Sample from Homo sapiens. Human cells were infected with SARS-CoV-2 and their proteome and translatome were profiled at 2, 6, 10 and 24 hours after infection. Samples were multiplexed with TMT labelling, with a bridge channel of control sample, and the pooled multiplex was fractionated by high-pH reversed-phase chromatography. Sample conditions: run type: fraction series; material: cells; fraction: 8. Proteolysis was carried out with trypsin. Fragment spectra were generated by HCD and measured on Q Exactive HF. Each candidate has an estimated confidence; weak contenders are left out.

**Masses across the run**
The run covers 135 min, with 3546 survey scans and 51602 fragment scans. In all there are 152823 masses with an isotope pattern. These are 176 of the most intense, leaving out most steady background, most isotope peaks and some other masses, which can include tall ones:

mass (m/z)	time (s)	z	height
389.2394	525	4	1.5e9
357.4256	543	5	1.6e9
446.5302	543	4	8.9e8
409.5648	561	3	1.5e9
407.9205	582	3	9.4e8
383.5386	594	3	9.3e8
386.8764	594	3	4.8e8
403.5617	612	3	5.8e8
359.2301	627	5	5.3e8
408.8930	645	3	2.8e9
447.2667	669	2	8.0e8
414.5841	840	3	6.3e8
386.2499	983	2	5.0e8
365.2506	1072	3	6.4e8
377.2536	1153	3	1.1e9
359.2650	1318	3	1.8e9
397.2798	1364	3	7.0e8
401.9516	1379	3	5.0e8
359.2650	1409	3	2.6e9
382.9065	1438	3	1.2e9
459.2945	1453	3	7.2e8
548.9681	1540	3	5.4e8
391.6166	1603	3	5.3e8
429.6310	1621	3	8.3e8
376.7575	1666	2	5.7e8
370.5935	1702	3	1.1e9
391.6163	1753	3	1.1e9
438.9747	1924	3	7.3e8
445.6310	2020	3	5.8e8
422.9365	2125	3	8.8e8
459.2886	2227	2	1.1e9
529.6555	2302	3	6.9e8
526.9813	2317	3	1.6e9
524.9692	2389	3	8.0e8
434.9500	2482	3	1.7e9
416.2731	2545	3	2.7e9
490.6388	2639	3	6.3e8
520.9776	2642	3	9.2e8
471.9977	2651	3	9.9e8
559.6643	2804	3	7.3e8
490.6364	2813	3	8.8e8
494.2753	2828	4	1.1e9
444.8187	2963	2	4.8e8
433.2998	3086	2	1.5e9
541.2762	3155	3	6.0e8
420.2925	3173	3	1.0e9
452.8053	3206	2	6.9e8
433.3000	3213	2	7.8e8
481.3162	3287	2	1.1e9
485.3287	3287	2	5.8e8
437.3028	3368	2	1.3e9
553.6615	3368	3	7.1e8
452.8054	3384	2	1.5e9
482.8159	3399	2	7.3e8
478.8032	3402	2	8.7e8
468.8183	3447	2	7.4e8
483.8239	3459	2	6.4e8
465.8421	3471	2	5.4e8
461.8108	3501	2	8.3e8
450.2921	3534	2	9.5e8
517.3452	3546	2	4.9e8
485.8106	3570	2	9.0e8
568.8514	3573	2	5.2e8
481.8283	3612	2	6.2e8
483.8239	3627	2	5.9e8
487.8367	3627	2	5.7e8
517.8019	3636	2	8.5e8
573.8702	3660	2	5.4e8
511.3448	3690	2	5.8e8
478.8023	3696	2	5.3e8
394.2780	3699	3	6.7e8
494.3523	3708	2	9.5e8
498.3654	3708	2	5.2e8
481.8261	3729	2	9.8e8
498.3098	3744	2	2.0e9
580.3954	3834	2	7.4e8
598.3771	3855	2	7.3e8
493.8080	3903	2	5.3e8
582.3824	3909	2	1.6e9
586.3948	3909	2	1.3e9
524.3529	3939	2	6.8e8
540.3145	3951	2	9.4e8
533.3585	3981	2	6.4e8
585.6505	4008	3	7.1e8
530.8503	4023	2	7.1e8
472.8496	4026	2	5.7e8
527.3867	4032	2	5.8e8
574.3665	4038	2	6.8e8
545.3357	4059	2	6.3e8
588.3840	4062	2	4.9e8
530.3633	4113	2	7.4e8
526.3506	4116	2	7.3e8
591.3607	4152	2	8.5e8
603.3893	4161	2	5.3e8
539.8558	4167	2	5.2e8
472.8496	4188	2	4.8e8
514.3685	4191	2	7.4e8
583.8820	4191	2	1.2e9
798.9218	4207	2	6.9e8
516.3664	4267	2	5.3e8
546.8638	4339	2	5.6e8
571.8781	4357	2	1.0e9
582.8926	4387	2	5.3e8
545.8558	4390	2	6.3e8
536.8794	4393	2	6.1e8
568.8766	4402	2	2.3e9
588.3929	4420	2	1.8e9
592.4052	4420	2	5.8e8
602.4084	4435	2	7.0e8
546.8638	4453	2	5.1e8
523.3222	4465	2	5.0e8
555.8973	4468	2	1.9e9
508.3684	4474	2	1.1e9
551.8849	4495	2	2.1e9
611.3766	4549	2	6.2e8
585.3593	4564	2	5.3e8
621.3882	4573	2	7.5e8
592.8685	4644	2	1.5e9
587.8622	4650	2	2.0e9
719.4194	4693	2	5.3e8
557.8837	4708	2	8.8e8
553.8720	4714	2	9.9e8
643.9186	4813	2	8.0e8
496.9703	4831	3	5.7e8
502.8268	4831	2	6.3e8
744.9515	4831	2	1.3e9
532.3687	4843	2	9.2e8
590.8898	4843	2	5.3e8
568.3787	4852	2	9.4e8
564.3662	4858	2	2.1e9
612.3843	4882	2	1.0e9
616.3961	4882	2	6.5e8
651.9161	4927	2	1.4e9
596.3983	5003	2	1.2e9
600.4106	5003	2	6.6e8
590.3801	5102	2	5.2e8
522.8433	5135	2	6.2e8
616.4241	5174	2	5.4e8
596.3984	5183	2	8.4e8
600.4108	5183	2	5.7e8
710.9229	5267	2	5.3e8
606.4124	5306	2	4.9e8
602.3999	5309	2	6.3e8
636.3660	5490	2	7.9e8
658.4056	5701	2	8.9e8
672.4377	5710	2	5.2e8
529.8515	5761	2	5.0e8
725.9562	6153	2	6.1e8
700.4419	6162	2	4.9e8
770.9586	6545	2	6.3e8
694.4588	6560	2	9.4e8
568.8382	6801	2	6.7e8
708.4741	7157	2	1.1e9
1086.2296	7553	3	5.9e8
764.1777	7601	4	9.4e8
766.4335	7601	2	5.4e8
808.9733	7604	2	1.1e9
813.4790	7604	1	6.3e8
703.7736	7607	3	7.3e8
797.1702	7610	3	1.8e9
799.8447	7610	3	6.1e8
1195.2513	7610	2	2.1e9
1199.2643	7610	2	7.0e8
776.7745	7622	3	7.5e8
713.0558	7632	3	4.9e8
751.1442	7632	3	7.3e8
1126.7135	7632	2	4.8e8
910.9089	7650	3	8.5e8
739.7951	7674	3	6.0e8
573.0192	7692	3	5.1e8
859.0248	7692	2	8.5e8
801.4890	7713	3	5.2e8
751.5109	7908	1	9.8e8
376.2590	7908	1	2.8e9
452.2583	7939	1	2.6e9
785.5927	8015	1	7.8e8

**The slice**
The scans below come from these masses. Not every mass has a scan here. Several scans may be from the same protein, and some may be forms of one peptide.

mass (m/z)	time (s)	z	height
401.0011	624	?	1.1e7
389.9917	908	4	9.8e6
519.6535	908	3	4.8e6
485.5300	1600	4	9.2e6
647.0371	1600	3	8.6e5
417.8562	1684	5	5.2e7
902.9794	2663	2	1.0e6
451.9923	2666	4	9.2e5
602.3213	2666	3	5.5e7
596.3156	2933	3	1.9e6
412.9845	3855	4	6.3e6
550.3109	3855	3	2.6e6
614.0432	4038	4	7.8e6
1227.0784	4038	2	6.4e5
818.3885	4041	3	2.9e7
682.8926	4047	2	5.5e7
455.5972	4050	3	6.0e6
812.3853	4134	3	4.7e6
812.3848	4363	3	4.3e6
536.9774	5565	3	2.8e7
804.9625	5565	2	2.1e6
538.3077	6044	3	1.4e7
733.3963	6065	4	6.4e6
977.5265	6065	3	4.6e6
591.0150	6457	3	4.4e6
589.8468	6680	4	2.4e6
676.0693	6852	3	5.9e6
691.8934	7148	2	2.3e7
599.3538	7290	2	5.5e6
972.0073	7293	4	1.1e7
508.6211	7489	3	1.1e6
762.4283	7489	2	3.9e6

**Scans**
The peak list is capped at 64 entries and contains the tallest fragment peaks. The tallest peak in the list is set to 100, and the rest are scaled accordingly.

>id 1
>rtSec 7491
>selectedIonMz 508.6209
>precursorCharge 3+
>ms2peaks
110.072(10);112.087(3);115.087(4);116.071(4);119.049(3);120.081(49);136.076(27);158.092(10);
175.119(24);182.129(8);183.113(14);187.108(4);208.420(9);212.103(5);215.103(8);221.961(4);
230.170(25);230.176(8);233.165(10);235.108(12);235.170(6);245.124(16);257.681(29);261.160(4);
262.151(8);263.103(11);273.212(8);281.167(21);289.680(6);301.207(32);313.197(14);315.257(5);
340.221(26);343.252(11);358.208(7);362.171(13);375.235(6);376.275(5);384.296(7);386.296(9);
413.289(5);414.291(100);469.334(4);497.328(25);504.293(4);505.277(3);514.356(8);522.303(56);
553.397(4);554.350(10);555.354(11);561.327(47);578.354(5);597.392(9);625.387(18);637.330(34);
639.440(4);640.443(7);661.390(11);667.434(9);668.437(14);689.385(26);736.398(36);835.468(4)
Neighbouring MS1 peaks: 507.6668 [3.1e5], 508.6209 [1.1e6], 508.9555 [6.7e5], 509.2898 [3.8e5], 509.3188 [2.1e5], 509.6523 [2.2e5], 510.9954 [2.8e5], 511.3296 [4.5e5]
Identified fragments: 112.087 [immonium R-NH3], 120.081 [immonium F], 158.092 [y1-NH3], 175.119 [y1], 187.108 [int(VD-CO)], 215.103 [int(VD)], 230.170 [whole tag], 233.165 [int(FL-CO)], 235.108 [int(DF-CO)], 245.124 [y2-NH3], 261.160 [int(FL)], 262.151 [y2], 263.103 [int(DF)], 273.212 [a1], 301.207 [b1], 358.208 [y3-NH3], 362.171 [int(VDF)], 375.235 [y3], 386.296 [a2], 414.291 [b2], 497.328 [b3-CH4SO], 504.293 [y4-H2O], 505.277 [y4-NH3], 522.303 [y4], 561.327 [b3], 625.387 [b4-CH4SO], 637.330 [y5], 661.390 [a4], 689.385 [b4], 736.398 [y6], 835.468 [y7]
First choice: [TMT6plex]-ALM[Oxidation]QVVDFLSR
Conf.: high
From: NIF3-like protein 1 (NIF3L1, Q9GZT8)

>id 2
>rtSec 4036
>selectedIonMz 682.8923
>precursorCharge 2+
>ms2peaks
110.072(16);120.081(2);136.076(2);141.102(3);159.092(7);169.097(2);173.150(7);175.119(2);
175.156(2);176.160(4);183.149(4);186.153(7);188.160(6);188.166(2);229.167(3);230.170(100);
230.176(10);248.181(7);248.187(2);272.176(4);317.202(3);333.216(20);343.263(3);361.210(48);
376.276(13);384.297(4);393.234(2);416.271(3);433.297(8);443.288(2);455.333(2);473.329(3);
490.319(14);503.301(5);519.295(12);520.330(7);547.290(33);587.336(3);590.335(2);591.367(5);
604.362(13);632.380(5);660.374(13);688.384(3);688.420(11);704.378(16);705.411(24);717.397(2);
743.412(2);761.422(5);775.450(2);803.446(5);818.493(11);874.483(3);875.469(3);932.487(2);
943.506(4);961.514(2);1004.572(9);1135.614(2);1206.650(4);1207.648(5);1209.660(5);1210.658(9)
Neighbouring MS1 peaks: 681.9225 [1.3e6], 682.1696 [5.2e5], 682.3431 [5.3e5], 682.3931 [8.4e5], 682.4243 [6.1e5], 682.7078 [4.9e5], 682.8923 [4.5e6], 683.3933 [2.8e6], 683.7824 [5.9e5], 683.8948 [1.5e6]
Identified fragments: 159.092 [immonium W], 230.170 [whole tag], 333.216 [a1], 361.210 [b1], 376.276 [y1], 416.271 [y2-NH3], 433.297 [y2], 490.319 [y3], 519.295 [a2], 547.290 [b2], 587.336 [y4-NH3], 604.362 [y4], 632.380 [a3], 660.374 [b3], 688.384 [y5-NH3], 705.411 [y5], 743.412 [b4-H2O], 761.422 [b4], 818.493 [y6], 875.469 [b5], 932.487 [b6], 1004.572 [y7]
First choice: [TMT6plex]-MWITNGGK[TMT6plex]
Conf.: high
From: Medium-chain specific acyl-CoA dehydrogenase, mitochondrial (ACADM, P11310)

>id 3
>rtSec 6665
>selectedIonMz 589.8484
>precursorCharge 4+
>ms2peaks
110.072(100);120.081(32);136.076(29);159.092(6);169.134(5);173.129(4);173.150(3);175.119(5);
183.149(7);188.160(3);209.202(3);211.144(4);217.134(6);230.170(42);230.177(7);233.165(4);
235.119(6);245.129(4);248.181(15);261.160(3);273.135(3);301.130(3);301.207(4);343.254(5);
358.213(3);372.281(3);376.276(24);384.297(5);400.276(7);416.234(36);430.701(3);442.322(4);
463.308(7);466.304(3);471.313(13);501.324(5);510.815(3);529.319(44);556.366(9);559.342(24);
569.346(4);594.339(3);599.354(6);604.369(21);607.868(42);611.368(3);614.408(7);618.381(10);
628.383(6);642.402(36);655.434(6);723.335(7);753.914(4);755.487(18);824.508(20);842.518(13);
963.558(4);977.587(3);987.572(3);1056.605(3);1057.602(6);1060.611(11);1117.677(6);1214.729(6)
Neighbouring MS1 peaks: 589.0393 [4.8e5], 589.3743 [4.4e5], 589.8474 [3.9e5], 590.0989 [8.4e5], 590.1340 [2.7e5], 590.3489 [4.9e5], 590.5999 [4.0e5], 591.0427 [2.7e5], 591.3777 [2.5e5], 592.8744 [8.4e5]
Identified fragments: 110.072 [immonium H], 120.081 [immonium F], 136.076 [immonium Y], 183.149 [int(PI-CO)], 211.144 [int(PI)], 230.170 [whole tag], 233.165 [int(IF-CO)], 235.119 [int(HP)], 261.160 [int(IF)], 273.135 [int(YH-CO)], 301.130 [int(YH)], 301.207 [b1], 358.213 [int(PIF)], 376.276 [y1], 416.234 [b2], 501.324 [a3], 510.815 [y6^2], 529.319 [b3], 559.342 [y7^2], 599.354 [y8-NH3^2], 604.369 [y3], 607.868 [y8^2], 611.368 [int(PPIFR)], 614.408 [a4], 642.402 [b4], 755.487 [b5], 824.508 [b6-H2O], 842.518 [b6], 987.572 [b7-H2O], 1117.677 [y7], 1214.729 [y8]
First choice: [TMT6plex]-ADLILSYHPPIFRPMK[TMT6plex]
Conf.: high
From: NIF3-like protein 1 (NIF3L1, Q9GZT8)

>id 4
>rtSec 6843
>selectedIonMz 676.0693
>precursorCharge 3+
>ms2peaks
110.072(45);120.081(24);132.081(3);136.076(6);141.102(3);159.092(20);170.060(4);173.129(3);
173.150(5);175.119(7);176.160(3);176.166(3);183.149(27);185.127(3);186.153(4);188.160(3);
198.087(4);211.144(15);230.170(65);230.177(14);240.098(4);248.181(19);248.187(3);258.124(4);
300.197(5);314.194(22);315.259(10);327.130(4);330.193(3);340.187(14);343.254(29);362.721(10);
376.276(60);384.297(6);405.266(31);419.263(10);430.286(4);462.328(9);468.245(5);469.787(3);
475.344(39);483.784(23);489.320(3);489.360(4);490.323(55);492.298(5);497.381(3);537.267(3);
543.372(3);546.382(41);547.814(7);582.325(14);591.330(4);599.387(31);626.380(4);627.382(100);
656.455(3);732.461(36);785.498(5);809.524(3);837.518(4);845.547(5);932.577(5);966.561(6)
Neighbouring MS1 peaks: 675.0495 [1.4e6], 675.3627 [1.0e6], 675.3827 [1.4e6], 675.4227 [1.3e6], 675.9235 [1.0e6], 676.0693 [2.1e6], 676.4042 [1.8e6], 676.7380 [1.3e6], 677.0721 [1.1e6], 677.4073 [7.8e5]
Identified fragments: 110.072 [immonium H], 120.081 [immonium F], 159.092 [immonium W], 183.149 [int(PL-CO)], 211.144 [int(PL)], 230.170 [whole tag], 258.124 [int(WA)], 314.194 [b3^2], 315.259 [a1], 340.187 [int(PLE)], 343.254 [b1], 362.721 [b4^2], 376.276 [y1], 419.263 [b5^2], 462.328 [a2], 468.245 [int(PLEQ)], 475.344 [y2], 483.784 [b6^2], 490.323 [b2], 546.382 [y3], 547.814 [b7^2], 582.325 [b8-H2O^2], 591.330 [b8^2], 599.387 [a3], 627.382 [b3], 732.461 [y4], 809.524 [a5], 837.518 [b5], 845.547 [y5], 932.577 [y6], 966.561 [b6]
First choice: [TMT6plex]-LFHPLEQSIWAVK[TMT6plex]
Conf.: high
From: Oxysterol-binding protein-related protein 8 (OSBPL8, Q9BZF1)

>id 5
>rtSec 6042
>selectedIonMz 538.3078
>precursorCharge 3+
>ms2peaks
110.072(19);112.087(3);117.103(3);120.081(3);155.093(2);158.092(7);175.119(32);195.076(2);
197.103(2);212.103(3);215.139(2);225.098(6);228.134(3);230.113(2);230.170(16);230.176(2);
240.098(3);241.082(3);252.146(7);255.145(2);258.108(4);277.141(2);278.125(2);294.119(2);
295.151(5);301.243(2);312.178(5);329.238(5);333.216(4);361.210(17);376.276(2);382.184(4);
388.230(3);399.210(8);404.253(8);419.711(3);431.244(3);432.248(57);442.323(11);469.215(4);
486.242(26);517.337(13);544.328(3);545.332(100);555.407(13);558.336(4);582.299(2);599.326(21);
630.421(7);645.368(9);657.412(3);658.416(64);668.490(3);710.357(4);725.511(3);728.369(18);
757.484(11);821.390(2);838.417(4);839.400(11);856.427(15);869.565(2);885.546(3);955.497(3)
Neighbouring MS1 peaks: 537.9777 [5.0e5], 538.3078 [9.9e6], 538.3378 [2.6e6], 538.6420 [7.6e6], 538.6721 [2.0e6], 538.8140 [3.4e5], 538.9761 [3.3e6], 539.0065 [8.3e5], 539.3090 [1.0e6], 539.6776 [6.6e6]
Identified fragments: 110.072 [immonium H], 112.087 [immonium R-NH3], 158.092 [y1-NH3], 175.119 [y1], 197.103 [int(SH-CO)], 225.098 [int(SH)], 228.134 [int(VQ)], 230.113 [int(QE-CO)], 230.170 [whole tag], 240.098 [int(QE-H2O)], 258.108 [int(QE)], 295.151 [y2-NH3], 312.178 [y2], 333.216 [a1], 361.210 [b1], 382.184 [y3-NH3], 399.210 [y3], 404.253 [a2], 419.711 [y7-H2O^2], 432.248 [b2], 469.215 [y4-NH3], 486.242 [y4], 517.337 [a3], 545.332 [b3], 582.299 [y5-NH3], 599.326 [y5], 630.421 [a4], 658.416 [b4], 710.357 [y6-H2O], 728.369 [y6], 757.484 [b5], 838.417 [y7-H2O], 839.400 [y7-NH3], 856.427 [y7], 885.546 [b6], 955.497 [y8]
First choice: [TMT6plex]-MALLVQELSSHR
Conf.: high
From: Steroid receptor RNA activator 1 (SRA1, Q9HD15)

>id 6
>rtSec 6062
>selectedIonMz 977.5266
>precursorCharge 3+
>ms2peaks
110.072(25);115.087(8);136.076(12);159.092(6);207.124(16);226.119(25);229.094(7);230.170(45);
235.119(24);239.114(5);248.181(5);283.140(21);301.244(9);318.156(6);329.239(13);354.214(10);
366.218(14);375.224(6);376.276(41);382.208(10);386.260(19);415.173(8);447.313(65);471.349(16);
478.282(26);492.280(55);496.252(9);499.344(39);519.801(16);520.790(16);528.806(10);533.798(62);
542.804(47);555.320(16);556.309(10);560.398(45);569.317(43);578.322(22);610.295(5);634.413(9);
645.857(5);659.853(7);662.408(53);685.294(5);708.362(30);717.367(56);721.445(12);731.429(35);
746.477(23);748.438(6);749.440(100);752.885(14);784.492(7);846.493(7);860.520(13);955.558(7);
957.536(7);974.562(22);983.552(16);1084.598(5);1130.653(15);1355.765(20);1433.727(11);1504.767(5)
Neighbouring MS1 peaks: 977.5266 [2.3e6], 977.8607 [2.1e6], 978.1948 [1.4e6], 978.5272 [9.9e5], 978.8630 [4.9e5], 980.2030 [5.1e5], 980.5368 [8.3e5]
Identified fragments: 110.072 [immonium H], 136.076 [immonium Y], 159.092 [immonium W], 207.124 [int(PH-CO)], 226.119 [int(PQ)], 229.094 [int(NN)], 230.170 [whole tag], 235.119 [int(PH)], 239.114 [int(HT)], 283.140 [int(PQG)], 301.244 [a1], 329.239 [b1], 376.276 [y1], 382.208 [int(PQGV)], 386.260 [b2], 415.173 [int(NNW)], 447.313 [y2], 471.349 [a3], 492.280 [b7^2], 496.252 [int(PQGVN)], 499.344 [b3], 528.806 [y7-NH3^2], 533.798 [b8-H2O^2], 542.804 [b8^2], 560.398 [y3], 569.317 [b9-H2O^2], 578.322 [b9^2], 610.295 [int(PQGVNN)], 634.413 [a4], 659.853 [b10^2], 662.408 [b4], 685.294 [int(PHTAYD)], 708.362 [b11-H2O^2], 717.367 [b11^2], 721.445 [a5], 731.429 [b5-H2O], 746.477 [y4], 749.440 [b5], 752.885 [b12^2], 846.493 [b6], 860.520 [y5], 955.558 [a7], 957.536 [y6-NH3], 974.562 [y6], 983.552 [b7], 1084.598 [b8], 1130.653 [y8], 1355.765 [y10], 1433.727 [b11], 1504.767 [b12]
First choice: [TMT6plex]-VGIYSPHTAYDAAPQGVNNWLAK[TMT6plex]
Conf.: high
From: NIF3-like protein 1 (NIF3L1, Q9GZT8)

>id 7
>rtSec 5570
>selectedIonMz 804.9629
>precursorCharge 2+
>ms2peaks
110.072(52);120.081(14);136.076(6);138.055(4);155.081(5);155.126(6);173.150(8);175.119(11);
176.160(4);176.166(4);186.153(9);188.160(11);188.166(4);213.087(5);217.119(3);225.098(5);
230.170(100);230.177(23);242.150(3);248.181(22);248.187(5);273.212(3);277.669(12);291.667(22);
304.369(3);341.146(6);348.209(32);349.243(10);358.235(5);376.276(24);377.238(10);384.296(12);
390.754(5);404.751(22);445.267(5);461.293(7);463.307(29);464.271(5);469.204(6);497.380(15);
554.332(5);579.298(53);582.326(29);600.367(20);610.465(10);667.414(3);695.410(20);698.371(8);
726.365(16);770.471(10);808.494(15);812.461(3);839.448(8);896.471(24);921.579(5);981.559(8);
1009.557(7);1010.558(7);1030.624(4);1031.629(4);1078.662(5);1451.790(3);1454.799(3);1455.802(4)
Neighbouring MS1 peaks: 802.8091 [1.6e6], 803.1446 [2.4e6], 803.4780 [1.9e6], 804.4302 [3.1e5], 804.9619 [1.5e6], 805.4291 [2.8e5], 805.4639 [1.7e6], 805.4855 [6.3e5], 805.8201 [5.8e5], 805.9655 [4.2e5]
Identified fragments: 110.072 [immonium H], 120.081 [immonium F], 230.170 [whole tag], 349.243 [a1], 376.276 [y1], 377.238 [b1], 463.307 [y2], 464.271 [b2], 579.298 [b3], 600.367 [y3], 698.371 [a4], 726.365 [b4], 770.471 [y5], 839.448 [b5], 896.471 [b6], 981.559 [a7], 1009.557 [b7], 1010.558 [b7 M+1], 1030.624 [y7], 1031.629 [y7 M+1]
First choice: [TMT6plex]-FSDFLGLHSK[TMT6plex]
Conf.: high
From: Sorting nexin-2 (SNX2, O60749)

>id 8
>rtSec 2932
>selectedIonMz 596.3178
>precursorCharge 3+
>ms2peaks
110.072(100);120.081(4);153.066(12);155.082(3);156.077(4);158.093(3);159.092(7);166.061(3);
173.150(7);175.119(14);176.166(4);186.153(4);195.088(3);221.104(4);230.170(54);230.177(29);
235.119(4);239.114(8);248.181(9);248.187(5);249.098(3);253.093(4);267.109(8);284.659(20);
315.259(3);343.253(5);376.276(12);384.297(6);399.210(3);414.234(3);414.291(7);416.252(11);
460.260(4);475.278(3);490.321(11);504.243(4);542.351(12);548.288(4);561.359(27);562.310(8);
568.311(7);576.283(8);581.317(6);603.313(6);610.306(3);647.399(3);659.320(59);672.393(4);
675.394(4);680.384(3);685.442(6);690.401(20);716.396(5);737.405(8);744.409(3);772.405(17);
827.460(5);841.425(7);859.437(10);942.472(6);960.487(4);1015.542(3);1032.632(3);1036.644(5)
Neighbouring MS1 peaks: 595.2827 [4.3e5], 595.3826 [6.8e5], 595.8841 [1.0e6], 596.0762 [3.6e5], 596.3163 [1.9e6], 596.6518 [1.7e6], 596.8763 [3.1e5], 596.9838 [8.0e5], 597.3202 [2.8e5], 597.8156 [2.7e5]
Identified fragments: 110.072 [immonium H], 159.092 [immonium W], 221.104 [int(TH-H2O)], 230.170 [whole tag], 239.114 [int(TH)], 249.098 [int(HE-H2O)], 267.109 [int(HE)], 376.276 [y1], 414.234 [y5^2], 416.252 [b1], 490.321 [y2], 548.288 [a2], 561.359 [y3], 576.283 [b2], 659.320 [b3], 672.393 [y4-H2O], 690.401 [y4], 744.409 [a4], 772.405 [b4], 827.460 [y5], 841.425 [b5-H2O], 859.437 [b5], 942.472 [b6-H2O], 960.487 [b6], 1015.542 [y7]
First choice: [TMT6plex]-WC[Carbamidomethyl]T[Dehydrated]ISTHEANK[TMT6plex]
Conf.: fairly high
From: Serotransferrin (TF, Q29443, Bos taurus), a common contaminant

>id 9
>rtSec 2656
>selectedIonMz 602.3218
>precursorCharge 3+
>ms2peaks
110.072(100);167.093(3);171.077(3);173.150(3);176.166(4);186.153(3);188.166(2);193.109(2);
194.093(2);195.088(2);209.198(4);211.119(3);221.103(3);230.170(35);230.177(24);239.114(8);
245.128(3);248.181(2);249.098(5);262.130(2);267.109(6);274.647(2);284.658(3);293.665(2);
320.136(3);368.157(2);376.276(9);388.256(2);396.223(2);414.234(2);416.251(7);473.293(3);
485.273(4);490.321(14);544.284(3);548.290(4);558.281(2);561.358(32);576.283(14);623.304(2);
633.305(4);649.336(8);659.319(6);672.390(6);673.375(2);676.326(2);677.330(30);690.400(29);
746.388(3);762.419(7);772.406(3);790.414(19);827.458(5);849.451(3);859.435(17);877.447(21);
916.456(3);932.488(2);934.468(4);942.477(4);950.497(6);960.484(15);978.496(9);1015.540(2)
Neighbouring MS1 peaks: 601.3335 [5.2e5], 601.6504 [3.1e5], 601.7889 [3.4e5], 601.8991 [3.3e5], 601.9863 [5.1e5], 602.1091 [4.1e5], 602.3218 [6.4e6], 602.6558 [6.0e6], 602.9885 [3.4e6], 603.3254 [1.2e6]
Against scan 8, the neutral mass is about 18.01 Da heavier. The peaks in common include scan 8's b2, y1, y2, y3, y4, y5, y5^2 and y7. Moved by the same mass: that scan's b3 to 677.330, b4 to 790.414, b5 to 877.447, b6 to 978.496.
Identified fragments: 110.072 [immonium H], 211.119 [int(TH-CO)], 221.103 [int(TH-H2O)], 230.170 [whole tag], 239.114 [int(TH)], 249.098 [int(HE-H2O)], 267.109 [int(HE)], 368.157 [int(THE)], 376.276 [y1], 388.256 [a1], 414.234 [y5^2], 416.251 [b1], 473.293 [y2-NH3], 490.321 [y2], 548.290 [a2], 558.281 [b7^2], 561.358 [y3], 576.283 [b2], 649.336 [a3], 659.319 [b3-H2O], 672.390 [y4-H2O], 673.375 [y4-NH3], 677.330 [b3], 690.400 [y4], 762.419 [a4], 772.406 [b4-H2O], 790.414 [b4], 827.458 [y5], 849.451 [a5], 859.435 [b5-H2O], 877.447 [b5], 950.497 [a6], 960.484 [b6-H2O], 978.496 [b6], 1015.540 [y7]
First choice: [TMT6plex]-WC[Carbamidomethyl]TISTHEANK[TMT6plex]
Conf.: high
From: Serotransferrin (TF, Q29443, Bos taurus), a common contaminant

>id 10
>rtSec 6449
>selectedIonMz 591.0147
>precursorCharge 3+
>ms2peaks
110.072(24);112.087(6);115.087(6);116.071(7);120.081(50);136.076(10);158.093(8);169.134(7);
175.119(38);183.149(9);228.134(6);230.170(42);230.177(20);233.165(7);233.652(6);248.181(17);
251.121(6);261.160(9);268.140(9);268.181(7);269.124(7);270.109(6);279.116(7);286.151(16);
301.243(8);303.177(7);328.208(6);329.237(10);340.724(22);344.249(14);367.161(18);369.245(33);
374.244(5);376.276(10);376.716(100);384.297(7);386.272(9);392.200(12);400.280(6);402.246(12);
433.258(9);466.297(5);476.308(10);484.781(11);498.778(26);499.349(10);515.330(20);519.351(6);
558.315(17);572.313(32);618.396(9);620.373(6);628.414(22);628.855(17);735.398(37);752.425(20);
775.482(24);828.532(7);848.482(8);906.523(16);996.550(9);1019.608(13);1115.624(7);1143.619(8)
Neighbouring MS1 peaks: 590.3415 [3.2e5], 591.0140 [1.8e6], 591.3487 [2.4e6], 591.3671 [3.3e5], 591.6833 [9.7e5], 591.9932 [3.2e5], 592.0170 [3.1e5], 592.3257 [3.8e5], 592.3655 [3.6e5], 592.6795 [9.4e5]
Identified fragments: 112.087 [immonium R-NH3], 120.081 [immonium F], 158.093 [y1-NH3], 175.119 [y1], 228.134 [int(VQ)], 230.170 [whole tag], 233.165 [int(FL-CO)], 233.652 [b2-NH3^2], 251.121 [int(MF-CO)], 261.160 [int(FL)], 270.109 [int(PGD)], 279.116 [int(MF)], 286.151 [y2-NH3], 303.177 [y2], 367.161 [int(PPGD)], 374.244 [int(FLL)], 376.716 [b5^2], 386.272 [b1], 392.200 [int(IMF)], 402.246 [y3], 433.258 [b6^2], 466.297 [b2-NH3], 498.778 [b7^2], 515.330 [y4], 572.313 [b8^2], 620.373 [b4-NH3], 628.414 [y5], 628.855 [b9^2], 735.398 [b5-NH3], 752.425 [b5], 775.482 [y6], 848.482 [b6-NH3], 906.523 [y7], 996.550 [b7], 1019.608 [y8], 1115.624 [a8], 1143.619 [b8]
First choice: [TMT6plex]-RPPGDIMFLLVQR
Conf.: high
From: Ubiquitin carboxyl-terminal hydrolase 39 (USP39, Q53GS9)

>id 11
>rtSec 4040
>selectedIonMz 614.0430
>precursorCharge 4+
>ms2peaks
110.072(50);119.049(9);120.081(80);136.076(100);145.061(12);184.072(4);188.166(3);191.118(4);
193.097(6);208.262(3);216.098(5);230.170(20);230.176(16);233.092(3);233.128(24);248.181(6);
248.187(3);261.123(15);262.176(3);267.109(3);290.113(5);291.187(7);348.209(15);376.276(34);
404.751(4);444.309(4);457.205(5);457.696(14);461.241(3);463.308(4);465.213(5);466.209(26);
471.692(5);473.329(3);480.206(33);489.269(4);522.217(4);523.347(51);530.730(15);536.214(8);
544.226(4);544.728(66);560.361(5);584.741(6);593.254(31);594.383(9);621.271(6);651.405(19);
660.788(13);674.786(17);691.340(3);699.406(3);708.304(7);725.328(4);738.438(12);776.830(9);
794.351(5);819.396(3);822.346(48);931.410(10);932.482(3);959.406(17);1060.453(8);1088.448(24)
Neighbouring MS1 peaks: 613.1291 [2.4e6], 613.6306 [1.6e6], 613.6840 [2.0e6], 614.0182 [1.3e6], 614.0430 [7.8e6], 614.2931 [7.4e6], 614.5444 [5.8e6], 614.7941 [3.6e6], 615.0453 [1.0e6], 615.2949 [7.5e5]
Identified fragments: 110.072 [immonium H], 120.081 [immonium F], 136.076 [immonium Y], 145.061 [int(SG)], 216.098 [int(SGA)], 230.170 [whole tag], 233.128 [int(PY-CO)], 261.123 [int(PY)], 262.176 [y2^2], 267.109 [int(HE)], 376.276 [y1], 461.241 [b2], 465.213 [int(PYFG)], 471.692 [b6-NH3^2], 480.206 [b6^2], 523.347 [y2], 536.214 [b7-NH3^2], 544.728 [b7^2], 584.741 [b8-NH3^2], 593.254 [b8^2], 594.383 [y3], 621.271 [b3], 651.405 [y4], 674.786 [b9^2], 708.304 [b4], 738.438 [y5], 776.830 [b11^2], 794.351 [a5], 822.346 [b5], 931.410 [a6], 959.406 [b6], 1060.453 [a7], 1088.448 [b7]
First choice: [TMT6plex]-C[Carbamidomethyl]AC[Carbamidomethyl]SNHEPYFGYSGAFK[TMT6plex]
Conf.: high
From: Serotransferrin (TF, Q29443, Bos taurus), a common contaminant

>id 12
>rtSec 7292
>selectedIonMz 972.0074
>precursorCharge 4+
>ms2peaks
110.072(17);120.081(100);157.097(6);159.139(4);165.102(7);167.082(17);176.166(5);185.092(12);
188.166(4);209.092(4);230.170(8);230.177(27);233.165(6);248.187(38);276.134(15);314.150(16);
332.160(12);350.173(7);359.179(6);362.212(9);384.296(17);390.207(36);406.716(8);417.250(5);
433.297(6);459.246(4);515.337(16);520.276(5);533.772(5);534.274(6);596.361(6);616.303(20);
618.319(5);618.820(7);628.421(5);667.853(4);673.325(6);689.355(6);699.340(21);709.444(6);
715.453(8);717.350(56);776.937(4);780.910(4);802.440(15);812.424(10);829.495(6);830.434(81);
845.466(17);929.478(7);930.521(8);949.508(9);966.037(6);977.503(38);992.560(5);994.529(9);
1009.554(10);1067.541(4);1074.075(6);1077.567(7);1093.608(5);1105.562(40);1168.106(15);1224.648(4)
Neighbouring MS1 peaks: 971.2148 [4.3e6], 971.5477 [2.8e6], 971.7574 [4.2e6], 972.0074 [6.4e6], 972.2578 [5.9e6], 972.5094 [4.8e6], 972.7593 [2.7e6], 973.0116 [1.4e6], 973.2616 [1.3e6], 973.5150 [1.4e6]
Identified fragments: no ion series assigned
First choice: no peptide assigned

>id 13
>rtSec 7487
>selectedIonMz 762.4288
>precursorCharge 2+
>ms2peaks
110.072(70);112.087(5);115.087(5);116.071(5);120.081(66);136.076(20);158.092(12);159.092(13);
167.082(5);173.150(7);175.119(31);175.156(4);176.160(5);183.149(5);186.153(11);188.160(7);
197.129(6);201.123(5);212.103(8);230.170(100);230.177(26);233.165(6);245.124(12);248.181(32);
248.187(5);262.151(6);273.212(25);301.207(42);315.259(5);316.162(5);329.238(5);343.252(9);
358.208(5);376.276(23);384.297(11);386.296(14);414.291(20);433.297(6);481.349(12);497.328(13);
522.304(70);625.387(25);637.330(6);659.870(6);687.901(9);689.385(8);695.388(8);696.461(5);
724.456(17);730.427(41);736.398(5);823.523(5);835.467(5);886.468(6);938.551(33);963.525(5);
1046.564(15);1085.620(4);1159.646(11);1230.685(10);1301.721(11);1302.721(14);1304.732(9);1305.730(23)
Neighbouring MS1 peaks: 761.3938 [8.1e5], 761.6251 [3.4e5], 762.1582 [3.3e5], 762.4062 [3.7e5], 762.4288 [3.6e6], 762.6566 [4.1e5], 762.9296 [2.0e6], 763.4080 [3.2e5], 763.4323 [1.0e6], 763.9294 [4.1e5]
The same neutral mass as scan 1, at another charge and at about the same time. The peaks in common include that scan's b2, b4, y1, y2, y4, y5, y6 and y7.
Identified fragments: 112.087 [immonium R-NH3], 120.081 [immonium F], 158.092 [y1-NH3], 175.119 [y1], 230.170 [whole tag], 245.124 [y2-NH3], 262.151 [y2], 273.212 [a1], 301.207 [b1], 358.208 [y3-NH3], 386.296 [a2], 414.291 [b2], 497.328 [b3-CH4SO], 522.304 [y4], 625.387 [b4-CH4SO], 637.330 [y5], 689.385 [b4], 724.456 [b5-CH4SO], 730.427 [prec-CH4SO^2], 736.398 [y6], 823.523 [b6-CH4SO], 835.467 [y7], 938.551 [b7-CH4SO], 963.525 [y8], 1046.564 [y9-CH4SO], 1085.620 [b8-CH4SO], 1159.646 [y10-CH4SO]
First choice: [TMT6plex]-ALM[Oxidation]QVVDFLSR
Conf.: high
From: NIF3-like protein 1 (NIF3L1, Q9GZT8)

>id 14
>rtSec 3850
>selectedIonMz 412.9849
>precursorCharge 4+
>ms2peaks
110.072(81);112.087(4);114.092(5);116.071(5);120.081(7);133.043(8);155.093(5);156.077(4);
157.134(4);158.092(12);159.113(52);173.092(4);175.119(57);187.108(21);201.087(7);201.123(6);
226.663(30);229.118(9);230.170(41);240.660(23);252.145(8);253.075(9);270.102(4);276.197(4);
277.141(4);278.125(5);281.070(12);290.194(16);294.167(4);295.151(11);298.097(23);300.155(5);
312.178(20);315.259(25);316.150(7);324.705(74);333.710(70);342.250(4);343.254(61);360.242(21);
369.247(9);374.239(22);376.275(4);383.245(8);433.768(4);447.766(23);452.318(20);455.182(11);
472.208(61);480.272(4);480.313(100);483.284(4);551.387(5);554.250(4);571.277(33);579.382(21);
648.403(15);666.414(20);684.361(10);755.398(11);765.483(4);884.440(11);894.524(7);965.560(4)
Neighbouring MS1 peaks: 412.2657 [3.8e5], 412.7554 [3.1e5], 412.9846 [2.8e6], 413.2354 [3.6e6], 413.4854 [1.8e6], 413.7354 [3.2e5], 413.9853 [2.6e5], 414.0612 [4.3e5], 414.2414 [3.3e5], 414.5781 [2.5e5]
Identified fragments: 110.072 [immonium H], 112.087 [immonium R-NH3], 133.043 [immonium C(cam)], 158.092 [y1-NH3], 159.113 [int(VS-CO)], 173.092 [int(EA-CO)], 175.119 [y1], 187.108 [int(VS)], 201.087 [int(EA)], 201.123 [int(VE-CO)], 229.118 [int(VE)], 230.170 [whole tag], 240.660 [b2^2], 270.102 [int(C[Carbamidomethyl]H-CO)], 290.194 [b3^2], 294.167 [y2-H2O], 295.151 [y2-NH3], 298.097 [int(C[Carbamidomethyl]H)], 300.155 [int(VEA)], 312.178 [y2], 315.259 [a1], 316.150 [int(SVE)], 324.705 [b4-H2O^2], 333.710 [b4^2], 343.254 [b1], 374.239 [b5-H2O^2], 383.245 [b5^2], 447.766 [b6^2], 452.318 [a2], 455.182 [y3-NH3], 472.208 [y3], 480.313 [b2], 483.284 [b7^2], 551.387 [a3], 554.250 [y4-NH3], 571.277 [y4], 579.382 [b3], 648.403 [b4-H2O], 666.414 [b4], 684.361 [y5], 755.398 [y6], 765.483 [b5], 884.440 [y7], 894.524 [b6], 965.560 [b7]
First choice: [TMT6plex]-LHVSVEALVC[Carbamidomethyl]HR
Conf.: high
From: Sorting nexin-2 (SNX2, O60749)

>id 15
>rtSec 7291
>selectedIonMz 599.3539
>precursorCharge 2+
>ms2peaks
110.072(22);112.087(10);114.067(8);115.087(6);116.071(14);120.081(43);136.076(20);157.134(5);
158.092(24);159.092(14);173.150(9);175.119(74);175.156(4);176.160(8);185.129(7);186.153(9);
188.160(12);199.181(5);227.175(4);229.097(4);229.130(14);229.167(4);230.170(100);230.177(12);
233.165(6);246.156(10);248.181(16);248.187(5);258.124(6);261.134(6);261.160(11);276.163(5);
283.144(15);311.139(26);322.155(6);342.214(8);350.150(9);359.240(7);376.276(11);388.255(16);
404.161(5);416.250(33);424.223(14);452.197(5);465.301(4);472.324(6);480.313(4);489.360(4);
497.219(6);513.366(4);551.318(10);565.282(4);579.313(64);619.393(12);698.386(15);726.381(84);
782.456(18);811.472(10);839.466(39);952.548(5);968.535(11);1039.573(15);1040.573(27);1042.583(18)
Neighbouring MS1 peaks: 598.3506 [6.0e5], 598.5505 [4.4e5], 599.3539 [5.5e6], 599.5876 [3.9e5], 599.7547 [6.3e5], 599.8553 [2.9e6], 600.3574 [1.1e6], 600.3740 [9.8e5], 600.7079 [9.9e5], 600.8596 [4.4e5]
Identified fragments: 112.087 [immonium R-NH3], 120.081 [immonium F], 136.076 [immonium Y], 157.134 [int(LA-CO)], 158.092 [y1-NH3], 159.092 [immonium W], 175.119 [y1], 185.129 [int(LA)], 199.181 [int(LL-CO)], 227.175 [int(LL)], 229.130 [y2-NH3], 230.170 [whole tag], 233.165 [int(FL-CO)], 246.156 [y2], 261.160 [int(FL)], 283.144 [int(YF-CO)], 311.139 [int(YF)], 342.214 [y3-NH3], 359.240 [y3], 388.255 [a1], 416.250 [b1], 424.223 [int(YFL)], 472.324 [y4], 551.318 [a2], 579.313 [b2], 619.393 [y5], 698.386 [a3], 726.381 [b3], 782.456 [y6], 811.472 [a4], 839.466 [b4], 952.548 [b5]
First choice: [TMT6plex]-WYFLLAR
Conf.: high
From: Medium-chain specific acyl-CoA dehydrogenase, mitochondrial (ACADM, P11310) (or a close relative)

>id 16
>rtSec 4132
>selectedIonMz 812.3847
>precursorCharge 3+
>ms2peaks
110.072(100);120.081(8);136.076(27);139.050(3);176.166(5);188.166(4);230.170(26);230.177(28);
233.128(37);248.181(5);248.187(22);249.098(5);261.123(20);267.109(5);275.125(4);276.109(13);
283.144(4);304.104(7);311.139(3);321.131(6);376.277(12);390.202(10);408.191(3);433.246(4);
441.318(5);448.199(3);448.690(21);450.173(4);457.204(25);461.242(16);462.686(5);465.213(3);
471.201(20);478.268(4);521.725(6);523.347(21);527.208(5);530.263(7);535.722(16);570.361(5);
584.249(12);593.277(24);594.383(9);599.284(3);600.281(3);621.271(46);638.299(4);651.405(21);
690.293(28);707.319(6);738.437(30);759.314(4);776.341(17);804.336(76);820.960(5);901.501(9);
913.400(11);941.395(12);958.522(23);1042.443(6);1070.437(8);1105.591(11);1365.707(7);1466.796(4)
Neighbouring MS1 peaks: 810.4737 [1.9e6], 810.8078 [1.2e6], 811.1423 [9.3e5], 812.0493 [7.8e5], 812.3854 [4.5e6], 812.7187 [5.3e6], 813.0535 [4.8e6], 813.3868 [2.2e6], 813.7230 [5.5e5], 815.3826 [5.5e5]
Compared with scan 11, this peptide measures about 18.01 Da lighter. Recurring here: that scan's b2, b3, y1, y2, y3, y4 and y5. Shifted by that mass, divided by the ion's charge: scan 11's b4 to 690.293, b5 to 804.336, b6 to 941.395, b6^2 to 471.201, b7 to 1070.437.
Identified fragments: 110.072 [immonium H], 120.081 [immonium F], 136.076 [immonium Y], 230.170 [whole tag], 233.128 [int(PY-CO)], 249.098 [int(HE-H2O)], 261.123 [int(PY)], 267.109 [int(HE)], 283.144 [int(YF-CO)], 311.139 [int(YF)], 321.131 [int(S[Dehydrated]NH)], 376.277 [y1], 390.202 [b1], 408.191 [int(PYF)], 433.246 [a2], 450.173 [int(S[Dehydrated]NHE)], 461.242 [b2], 462.686 [b6-NH3^2], 465.213 [int(PYFG)], 471.201 [b6^2], 523.347 [y2], 527.208 [b7-NH3^2], 535.722 [b7^2], 584.249 [b8^2], 593.277 [a3], 594.383 [y3], 621.271 [b3], 651.405 [y4], 690.293 [b4], 738.437 [y5], 759.314 [b11-NH3^2], 776.341 [a5], 804.336 [b5], 901.501 [y6], 913.400 [a6], 941.395 [b6], 958.522 [y7], 1042.443 [a7], 1070.437 [b7], 1105.591 [y8], 1365.707 [y10]
First choice: [TMT6plex]-C[Carbamidomethyl]AC[Carbamidomethyl]S[Dehydrated]NHEPYFGYSGAFK[TMT6plex]
Conf.: fairly high
From: Serotransferrin (TF, Q29443, Bos taurus), a common contaminant

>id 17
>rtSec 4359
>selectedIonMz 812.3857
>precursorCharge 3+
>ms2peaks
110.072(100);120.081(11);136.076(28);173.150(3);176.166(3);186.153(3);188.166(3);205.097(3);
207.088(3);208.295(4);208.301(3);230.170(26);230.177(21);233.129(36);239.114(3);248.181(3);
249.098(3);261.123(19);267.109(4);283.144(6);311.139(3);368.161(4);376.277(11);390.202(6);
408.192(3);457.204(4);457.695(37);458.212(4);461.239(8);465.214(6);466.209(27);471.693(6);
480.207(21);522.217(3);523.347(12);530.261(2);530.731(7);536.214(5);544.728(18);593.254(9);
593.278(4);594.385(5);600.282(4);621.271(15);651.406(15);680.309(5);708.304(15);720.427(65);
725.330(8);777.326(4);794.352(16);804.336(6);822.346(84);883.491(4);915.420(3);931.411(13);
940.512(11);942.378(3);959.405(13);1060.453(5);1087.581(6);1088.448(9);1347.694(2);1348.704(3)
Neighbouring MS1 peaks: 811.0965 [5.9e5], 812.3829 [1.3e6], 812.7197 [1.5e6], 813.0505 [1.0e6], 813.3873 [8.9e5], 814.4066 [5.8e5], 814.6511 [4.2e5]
Same precursor as scan 16, but 4 min later. A modification may sit on another residue here, which would move the fragments between the two sites. Shared peaks include that scan's b1, b2, b3, y1, y2, y3 and y4.
Identified fragments: 110.072 [immonium H], 120.081 [immonium F], 136.076 [immonium Y], 205.097 [int(FG)], 230.170 [whole tag], 233.129 [int(PY-CO)], 239.114 [int(HE-CO)], 249.098 [int(HE-H2O)], 261.123 [int(PY)], 267.109 [int(HE)], 283.144 [int(YF-CO)], 311.139 [int(YF)], 368.161 [int(YFG)], 376.277 [y1], 390.202 [b1], 408.192 [int(PYF)], 461.239 [b2], 465.214 [int(PYFG)], 471.693 [b6-NH3^2], 480.207 [b6^2], 523.347 [y2], 536.214 [b7-NH3^2], 544.728 [b7^2], 593.254 [b8^2], 593.278 [a3], 594.385 [y3], 621.271 [b3], 651.406 [y4], 680.309 [a4], 708.304 [b4], 720.427 [y5], 794.352 [a5], 804.336 [b5-H2O], 822.346 [b5], 883.491 [y6], 931.411 [a6], 940.512 [y7], 942.378 [b6-NH3], 959.405 [b6], 1060.453 [a7], 1087.581 [y8], 1088.448 [b7], 1347.694 [y10], 1348.704 [y10 M+1]
First choice: [TMT6plex]-C[Carbamidomethyl]AC[Carbamidomethyl]SNHEPYFGYS[Dehydrated]GAFK[TMT6plex]
Conf.: fairly high
From: Serotransferrin (TF, Q29443, Bos taurus), a common contaminant

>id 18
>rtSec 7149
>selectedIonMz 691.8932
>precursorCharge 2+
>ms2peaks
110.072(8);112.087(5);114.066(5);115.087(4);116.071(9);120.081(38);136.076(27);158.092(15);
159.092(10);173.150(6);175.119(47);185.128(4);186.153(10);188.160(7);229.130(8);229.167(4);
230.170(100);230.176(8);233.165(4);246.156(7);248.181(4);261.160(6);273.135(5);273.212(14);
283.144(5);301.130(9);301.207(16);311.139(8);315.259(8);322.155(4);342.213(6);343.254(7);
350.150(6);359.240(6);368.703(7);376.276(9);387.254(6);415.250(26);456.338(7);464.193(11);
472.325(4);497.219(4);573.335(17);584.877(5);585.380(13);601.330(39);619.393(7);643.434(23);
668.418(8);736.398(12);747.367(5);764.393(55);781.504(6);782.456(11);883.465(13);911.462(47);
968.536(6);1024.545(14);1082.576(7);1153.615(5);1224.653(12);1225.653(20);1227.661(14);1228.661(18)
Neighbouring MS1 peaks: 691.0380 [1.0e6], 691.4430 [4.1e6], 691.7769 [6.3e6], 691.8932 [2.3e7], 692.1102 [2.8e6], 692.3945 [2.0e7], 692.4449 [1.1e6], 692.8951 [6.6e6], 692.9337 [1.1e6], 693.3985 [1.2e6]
Compared with scan 15, this peptide measures about 185.08 Da heavier. Shared peaks include scan 15's y1, y2, y3, y4, y5 and y6. Shifted by that mass: that scan's b1 to 601.330 (b3 here), b2 to 764.393 (b4 here), b3 to 911.462 (b5 here), b4 to 1024.545 (b6 here).
Identified fragments: 112.087 [immonium R-NH3], 120.081 [immonium F], 136.076 [immonium Y], 158.092 [y1-NH3], 159.092 [immonium W], 175.119 [y1], 185.128 [int(LA)], 229.130 [y2-NH3], 230.170 [whole tag], 233.165 [int(FL-CO)], 246.156 [y2], 261.160 [int(FL)], 273.135 [int(NW-CO)], 273.212 [a1], 283.144 [int(YF-CO)], 301.130 [int(NW)], 301.207 [b1], 311.139 [int(YF)], 322.155 [int(WY-CO)], 342.213 [y3-NH3], 350.150 [int(WY)], 359.240 [y3], 387.254 [a2], 415.250 [b2], 464.193 [int(NWY)], 472.325 [y4], 497.219 [int(WYF)], 573.335 [a3], 601.330 [b3], 619.393 [y5], 736.398 [a4], 747.367 [b4-NH3], 764.393 [b4], 782.456 [y6], 883.465 [a5], 911.462 [b5], 968.536 [y7], 1024.545 [b6], 1082.576 [y8]
First choice: [TMT6plex]-ANWYFLLAR
Conf.: high
From: Medium-chain specific acyl-CoA dehydrogenase, mitochondrial (ACADM, P11310)

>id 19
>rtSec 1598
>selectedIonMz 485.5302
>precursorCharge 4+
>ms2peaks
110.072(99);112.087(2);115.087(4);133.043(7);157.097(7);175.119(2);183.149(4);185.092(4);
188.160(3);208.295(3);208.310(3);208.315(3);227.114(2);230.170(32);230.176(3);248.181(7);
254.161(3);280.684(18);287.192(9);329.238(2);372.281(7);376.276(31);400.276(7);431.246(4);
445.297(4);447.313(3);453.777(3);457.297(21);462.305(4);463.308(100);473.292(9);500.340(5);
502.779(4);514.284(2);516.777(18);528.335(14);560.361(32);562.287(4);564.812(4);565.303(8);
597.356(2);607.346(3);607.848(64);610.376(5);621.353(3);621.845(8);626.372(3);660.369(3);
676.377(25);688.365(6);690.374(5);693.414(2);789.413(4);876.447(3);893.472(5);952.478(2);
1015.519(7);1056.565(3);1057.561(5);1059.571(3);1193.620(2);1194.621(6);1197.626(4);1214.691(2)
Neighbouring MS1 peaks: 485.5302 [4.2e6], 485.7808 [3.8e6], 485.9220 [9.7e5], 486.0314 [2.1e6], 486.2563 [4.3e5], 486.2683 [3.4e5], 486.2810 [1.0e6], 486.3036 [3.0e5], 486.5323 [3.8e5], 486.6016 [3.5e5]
Identified fragments: 110.072 [immonium H], 112.087 [immonium R-NH3], 133.043 [immonium C(cam)], 157.097 [int(PS-CO)], 185.092 [int(PS)], 230.170 [whole tag], 254.161 [int(RP)], 280.684 [y3^2], 287.192 [b1], 372.281 [a2], 376.276 [y1], 400.276 [b2], 445.297 [y2-H2O], 457.297 [b3], 463.308 [y2], 500.340 [a4], 516.777 [b8^2], 528.335 [b4], 560.361 [y3], 565.303 [b9^2], 621.845 [b10^2], 626.372 [y9^2], 660.369 [a5], 688.365 [b5], 690.374 [b11^2], 789.413 [b6], 876.447 [b7], 1015.519 [b8-NH3]
First choice: [TMT6plex]-GLGAC[Carbamidomethyl]TSRPIHPSK[TMT6plex]
Conf.: high
From: NIF3-like protein 1 (NIF3L1, Q9GZT8)

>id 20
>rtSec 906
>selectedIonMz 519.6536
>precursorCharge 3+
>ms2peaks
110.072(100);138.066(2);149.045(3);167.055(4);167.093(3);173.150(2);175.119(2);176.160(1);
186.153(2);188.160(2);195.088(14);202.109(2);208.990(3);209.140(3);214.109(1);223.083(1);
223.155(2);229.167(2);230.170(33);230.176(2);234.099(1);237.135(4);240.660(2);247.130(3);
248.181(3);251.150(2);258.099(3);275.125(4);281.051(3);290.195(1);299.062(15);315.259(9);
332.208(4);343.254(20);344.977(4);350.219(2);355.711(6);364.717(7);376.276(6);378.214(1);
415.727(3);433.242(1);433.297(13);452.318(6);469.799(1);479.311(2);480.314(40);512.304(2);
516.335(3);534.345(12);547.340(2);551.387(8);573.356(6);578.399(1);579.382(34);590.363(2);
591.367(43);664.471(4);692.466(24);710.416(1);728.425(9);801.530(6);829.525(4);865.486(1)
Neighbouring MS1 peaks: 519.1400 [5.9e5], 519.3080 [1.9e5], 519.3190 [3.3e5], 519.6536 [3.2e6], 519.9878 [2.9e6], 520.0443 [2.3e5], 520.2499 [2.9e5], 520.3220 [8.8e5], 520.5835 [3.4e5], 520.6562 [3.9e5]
Identified fragments: 110.072 [immonium H], 167.093 [int(HG-CO)], 195.088 [int(HG)], 209.140 [int(HV-CO)], 223.155 [int(LH-CO)], 230.170 [whole tag], 237.135 [int(HV)], 240.660 [b2^2], 247.130 [int(HH-CO)], 251.150 [int(LH)], 275.125 [int(HH)], 290.195 [b3^2], 315.259 [a1], 343.254 [b1], 350.219 [int(HVL)], 355.711 [y5-H2O^2], 364.717 [y5^2], 376.276 [y1], 433.242 [y6^2], 433.297 [y2], 452.318 [a2], 480.314 [b2], 512.304 [b7^2], 516.335 [y3-H2O], 534.345 [y3], 551.387 [a3], 573.356 [y4-H2O], 579.382 [b3], 591.367 [y4], 664.471 [a4], 692.466 [b4], 710.416 [y5-H2O], 728.425 [y5], 801.530 [a5], 829.525 [b5], 865.486 [y6]
First choice: [TMT6plex]-IHVLHHGTGK[TMT6plex]
Conf.: high
From: Ubiquitin carboxyl-terminal hydrolase 39 (USP39, Q53GS9)

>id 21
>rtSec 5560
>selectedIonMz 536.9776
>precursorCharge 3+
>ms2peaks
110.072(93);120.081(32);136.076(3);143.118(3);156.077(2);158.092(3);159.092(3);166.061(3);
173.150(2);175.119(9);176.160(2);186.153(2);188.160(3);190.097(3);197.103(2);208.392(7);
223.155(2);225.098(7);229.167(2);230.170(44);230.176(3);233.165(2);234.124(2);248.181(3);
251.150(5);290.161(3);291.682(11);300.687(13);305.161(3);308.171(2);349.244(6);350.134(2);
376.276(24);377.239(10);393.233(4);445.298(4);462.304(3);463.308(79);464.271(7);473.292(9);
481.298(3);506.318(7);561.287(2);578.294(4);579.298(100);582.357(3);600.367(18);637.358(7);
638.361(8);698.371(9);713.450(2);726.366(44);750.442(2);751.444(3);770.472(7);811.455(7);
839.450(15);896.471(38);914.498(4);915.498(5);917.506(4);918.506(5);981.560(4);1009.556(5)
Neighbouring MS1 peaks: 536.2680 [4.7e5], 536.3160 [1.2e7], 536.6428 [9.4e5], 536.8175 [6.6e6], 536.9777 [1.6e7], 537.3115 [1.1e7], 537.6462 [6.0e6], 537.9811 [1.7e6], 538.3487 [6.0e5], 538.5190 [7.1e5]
Same neutral mass as scan 7, in a different charge state and at about the same time. The peaks in common include that scan's b4, b5, b6, b7, y1, y2, y3 and y5.
Identified fragments: 110.072 [immonium H], 120.081 [immonium F], 197.103 [int(HS-CO)], 223.155 [y2-H2O^2], 225.098 [int(HS)], 230.170 [whole tag], 251.150 [int(LH)], 291.682 [y3-H2O^2], 300.687 [y3^2], 308.171 [int(GLH)], 349.244 [a1], 350.134 [int(SDF)], 376.276 [y1], 377.239 [b1], 445.298 [y2-H2O], 463.308 [y2], 464.271 [b2], 561.287 [b3-H2O], 579.298 [b3], 582.357 [y3-H2O], 600.367 [y3], 698.371 [a4], 713.450 [y4], 726.366 [b4], 770.472 [y5], 811.455 [a5], 839.450 [b5], 896.471 [b6], 981.560 [a7], 1009.556 [b7]
First choice: [TMT6plex]-FSDFLGLHSK[TMT6plex]
Conf.: high
From: Sorting nexin-2 (SNX2, O60749)

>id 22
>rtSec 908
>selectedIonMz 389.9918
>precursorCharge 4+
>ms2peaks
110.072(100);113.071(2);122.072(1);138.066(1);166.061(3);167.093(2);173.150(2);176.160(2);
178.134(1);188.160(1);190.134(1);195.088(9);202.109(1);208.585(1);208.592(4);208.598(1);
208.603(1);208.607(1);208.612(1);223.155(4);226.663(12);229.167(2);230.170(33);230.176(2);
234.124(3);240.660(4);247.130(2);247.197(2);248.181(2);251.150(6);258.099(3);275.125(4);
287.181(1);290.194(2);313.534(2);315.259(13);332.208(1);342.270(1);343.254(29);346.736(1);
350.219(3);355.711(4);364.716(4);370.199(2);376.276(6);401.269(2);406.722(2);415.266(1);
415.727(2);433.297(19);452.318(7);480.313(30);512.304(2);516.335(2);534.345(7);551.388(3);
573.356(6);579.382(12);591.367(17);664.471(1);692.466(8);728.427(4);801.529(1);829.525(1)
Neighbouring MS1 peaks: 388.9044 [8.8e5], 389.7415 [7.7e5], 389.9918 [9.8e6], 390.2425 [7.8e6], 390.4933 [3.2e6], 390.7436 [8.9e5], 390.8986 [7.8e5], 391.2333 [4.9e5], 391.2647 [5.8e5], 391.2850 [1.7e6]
Same neutral mass as scan 20, in a different charge state and at about the same time. The peaks in common include that scan's b5, b7^2, y1, y2, y3, y4, y5 and y5^2.
Identified fragments: 110.072 [immonium H], 167.093 [int(HG-CO)], 195.088 [int(HG)], 223.155 [int(LH-CO)], 230.170 [whole tag], 240.660 [b2^2], 247.130 [int(HH-CO)], 251.150 [int(LH)], 275.125 [int(HH)], 287.181 [y4-H2O^2], 290.194 [b3^2], 315.259 [a1], 343.254 [b1], 346.736 [b4^2], 350.219 [int(HVL)], 355.711 [y5-H2O^2], 364.716 [y5^2], 376.276 [y1], 415.266 [b5^2], 433.297 [y2], 452.318 [a2], 480.313 [b2], 512.304 [b7^2], 516.335 [y3-H2O], 534.345 [y3], 551.388 [a3], 573.356 [y4-H2O], 579.382 [b3], 591.367 [y4], 664.471 [a4], 692.466 [b4], 728.427 [y5], 801.529 [a5], 829.525 [b5]
First choice: [TMT6plex]-IHVLHHGTGK[TMT6plex]
Conf.: high
From: Ubiquitin carboxyl-terminal hydrolase 39 (USP39, Q53GS9)

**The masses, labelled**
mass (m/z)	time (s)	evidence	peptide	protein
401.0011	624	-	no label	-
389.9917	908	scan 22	[TMT6plex]-IHVLHHGTGK[TMT6plex]	USP39
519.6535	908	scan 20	[TMT6plex]-IHVLHHGTGK[TMT6plex]	USP39
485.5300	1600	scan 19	[TMT6plex]-GLGAC[Carbamidomethyl]TSRPIHPSK[TMT6plex]	NIF3L1
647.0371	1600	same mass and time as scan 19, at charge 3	[TMT6plex]-GLGAC[Carbamidomethyl]TSRPIHPSK[TMT6plex]	NIF3L1
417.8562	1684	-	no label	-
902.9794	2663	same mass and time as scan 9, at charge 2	[TMT6plex]-WC[Carbamidomethyl]TISTHEANK[TMT6plex]	TF of Bos taurus, a contaminant
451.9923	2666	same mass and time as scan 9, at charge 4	[TMT6plex]-WC[Carbamidomethyl]TISTHEANK[TMT6plex]	TF of Bos taurus, a contaminant
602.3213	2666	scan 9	[TMT6plex]-WC[Carbamidomethyl]TISTHEANK[TMT6plex]	TF of Bos taurus, a contaminant
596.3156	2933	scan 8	[TMT6plex]-WC[Carbamidomethyl]T[Dehydrated]ISTHEANK[TMT6plex]	TF of Bos taurus, a contaminant
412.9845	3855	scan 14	[TMT6plex]-LHVSVEALVC[Carbamidomethyl]HR	SNX2
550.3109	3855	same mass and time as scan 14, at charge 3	[TMT6plex]-LHVSVEALVC[Carbamidomethyl]HR	SNX2
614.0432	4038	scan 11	[TMT6plex]-C[Carbamidomethyl]AC[Carbamidomethyl]SNHEPYFGYSGAFK[TMT6plex]	TF of Bos taurus, a contaminant
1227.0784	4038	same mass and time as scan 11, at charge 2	[TMT6plex]-C[Carbamidomethyl]AC[Carbamidomethyl]SNHEPYFGYSGAFK[TMT6plex]	TF of Bos taurus, a contaminant
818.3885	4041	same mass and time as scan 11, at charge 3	[TMT6plex]-C[Carbamidomethyl]AC[Carbamidomethyl]SNHEPYFGYSGAFK[TMT6plex]	TF of Bos taurus, a contaminant
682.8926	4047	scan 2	[TMT6plex]-MWITNGGK[TMT6plex]	ACADM
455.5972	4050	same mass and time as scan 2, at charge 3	[TMT6plex]-MWITNGGK[TMT6plex]	ACADM
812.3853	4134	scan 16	[TMT6plex]-C[Carbamidomethyl]AC[Carbamidomethyl]S[Dehydrated]NHEPYFGYSGAFK[TMT6plex]	TF of Bos taurus, a contaminant
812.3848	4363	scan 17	[TMT6plex]-C[Carbamidomethyl]AC[Carbamidomethyl]SNHEPYFGYS[Dehydrated]GAFK[TMT6plex]	TF of Bos taurus, a contaminant
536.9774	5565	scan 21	[TMT6plex]-FSDFLGLHSK[TMT6plex]	SNX2
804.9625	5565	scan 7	[TMT6plex]-FSDFLGLHSK[TMT6plex]	SNX2
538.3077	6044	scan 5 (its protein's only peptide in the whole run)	[TMT6plex]-MALLVQELSSHR	SRA1 (rests on one peptide)
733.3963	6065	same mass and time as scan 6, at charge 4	[TMT6plex]-VGIYSPHTAYDAAPQGVNNWLAK[TMT6plex]	NIF3L1
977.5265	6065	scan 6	[TMT6plex]-VGIYSPHTAYDAAPQGVNNWLAK[TMT6plex]	NIF3L1
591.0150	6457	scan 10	[TMT6plex]-RPPGDIMFLLVQR	USP39
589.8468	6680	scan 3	[TMT6plex]-ADLILSYHPPIFRPMK[TMT6plex]	NIF3L1
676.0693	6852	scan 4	[TMT6plex]-LFHPLEQSIWAVK[TMT6plex]	OSBPL8
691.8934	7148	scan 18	[TMT6plex]-ANWYFLLAR	ACADM
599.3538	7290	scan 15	[TMT6plex]-WYFLLAR	ACADM (or a close relative)
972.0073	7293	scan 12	no label	-
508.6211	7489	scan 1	[TMT6plex]-ALM[Oxidation]QVVDFLSR	NIF3L1
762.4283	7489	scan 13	[TMT6plex]-ALM[Oxidation]QVVDFLSR	NIF3L1

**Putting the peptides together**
- Scans 1, 3, 6, 13 and 19: 4 peptides of NIF3-like protein 1 (NIF3L1, Q9GZT8). These scans cover residues 86-101, 121-157 and 217-227 of its 377 residues.
- Scans 2, 15 and 18: 3 peptides of Medium-chain specific acyl-CoA dehydrogenase, mitochondrial (ACADM, P11310). These scans cover residues 190-206 of its 421 residues. 1 of the peptides could also come from a close relative.
- Scans 7, 14 and 21: 2 peptides of Sorting nexin-2 (SNX2, O60749). These scans cover residues 184-193 and 323-334 of its 519 residues.
- Scans 8, 9, 11, 16 and 17: 2 peptides of Serotransferrin (TF, Q29443, Bos taurus), a common contaminant. These scans cover residues 27-37 and 200-216 of its 704 residues.
- Scans 10, 20 and 22: 2 peptides of Ubiquitin carboxyl-terminal hydrolase 39 (USP39, Q53GS9). These scans cover residues 264-276 and 516-525 of its 565 residues.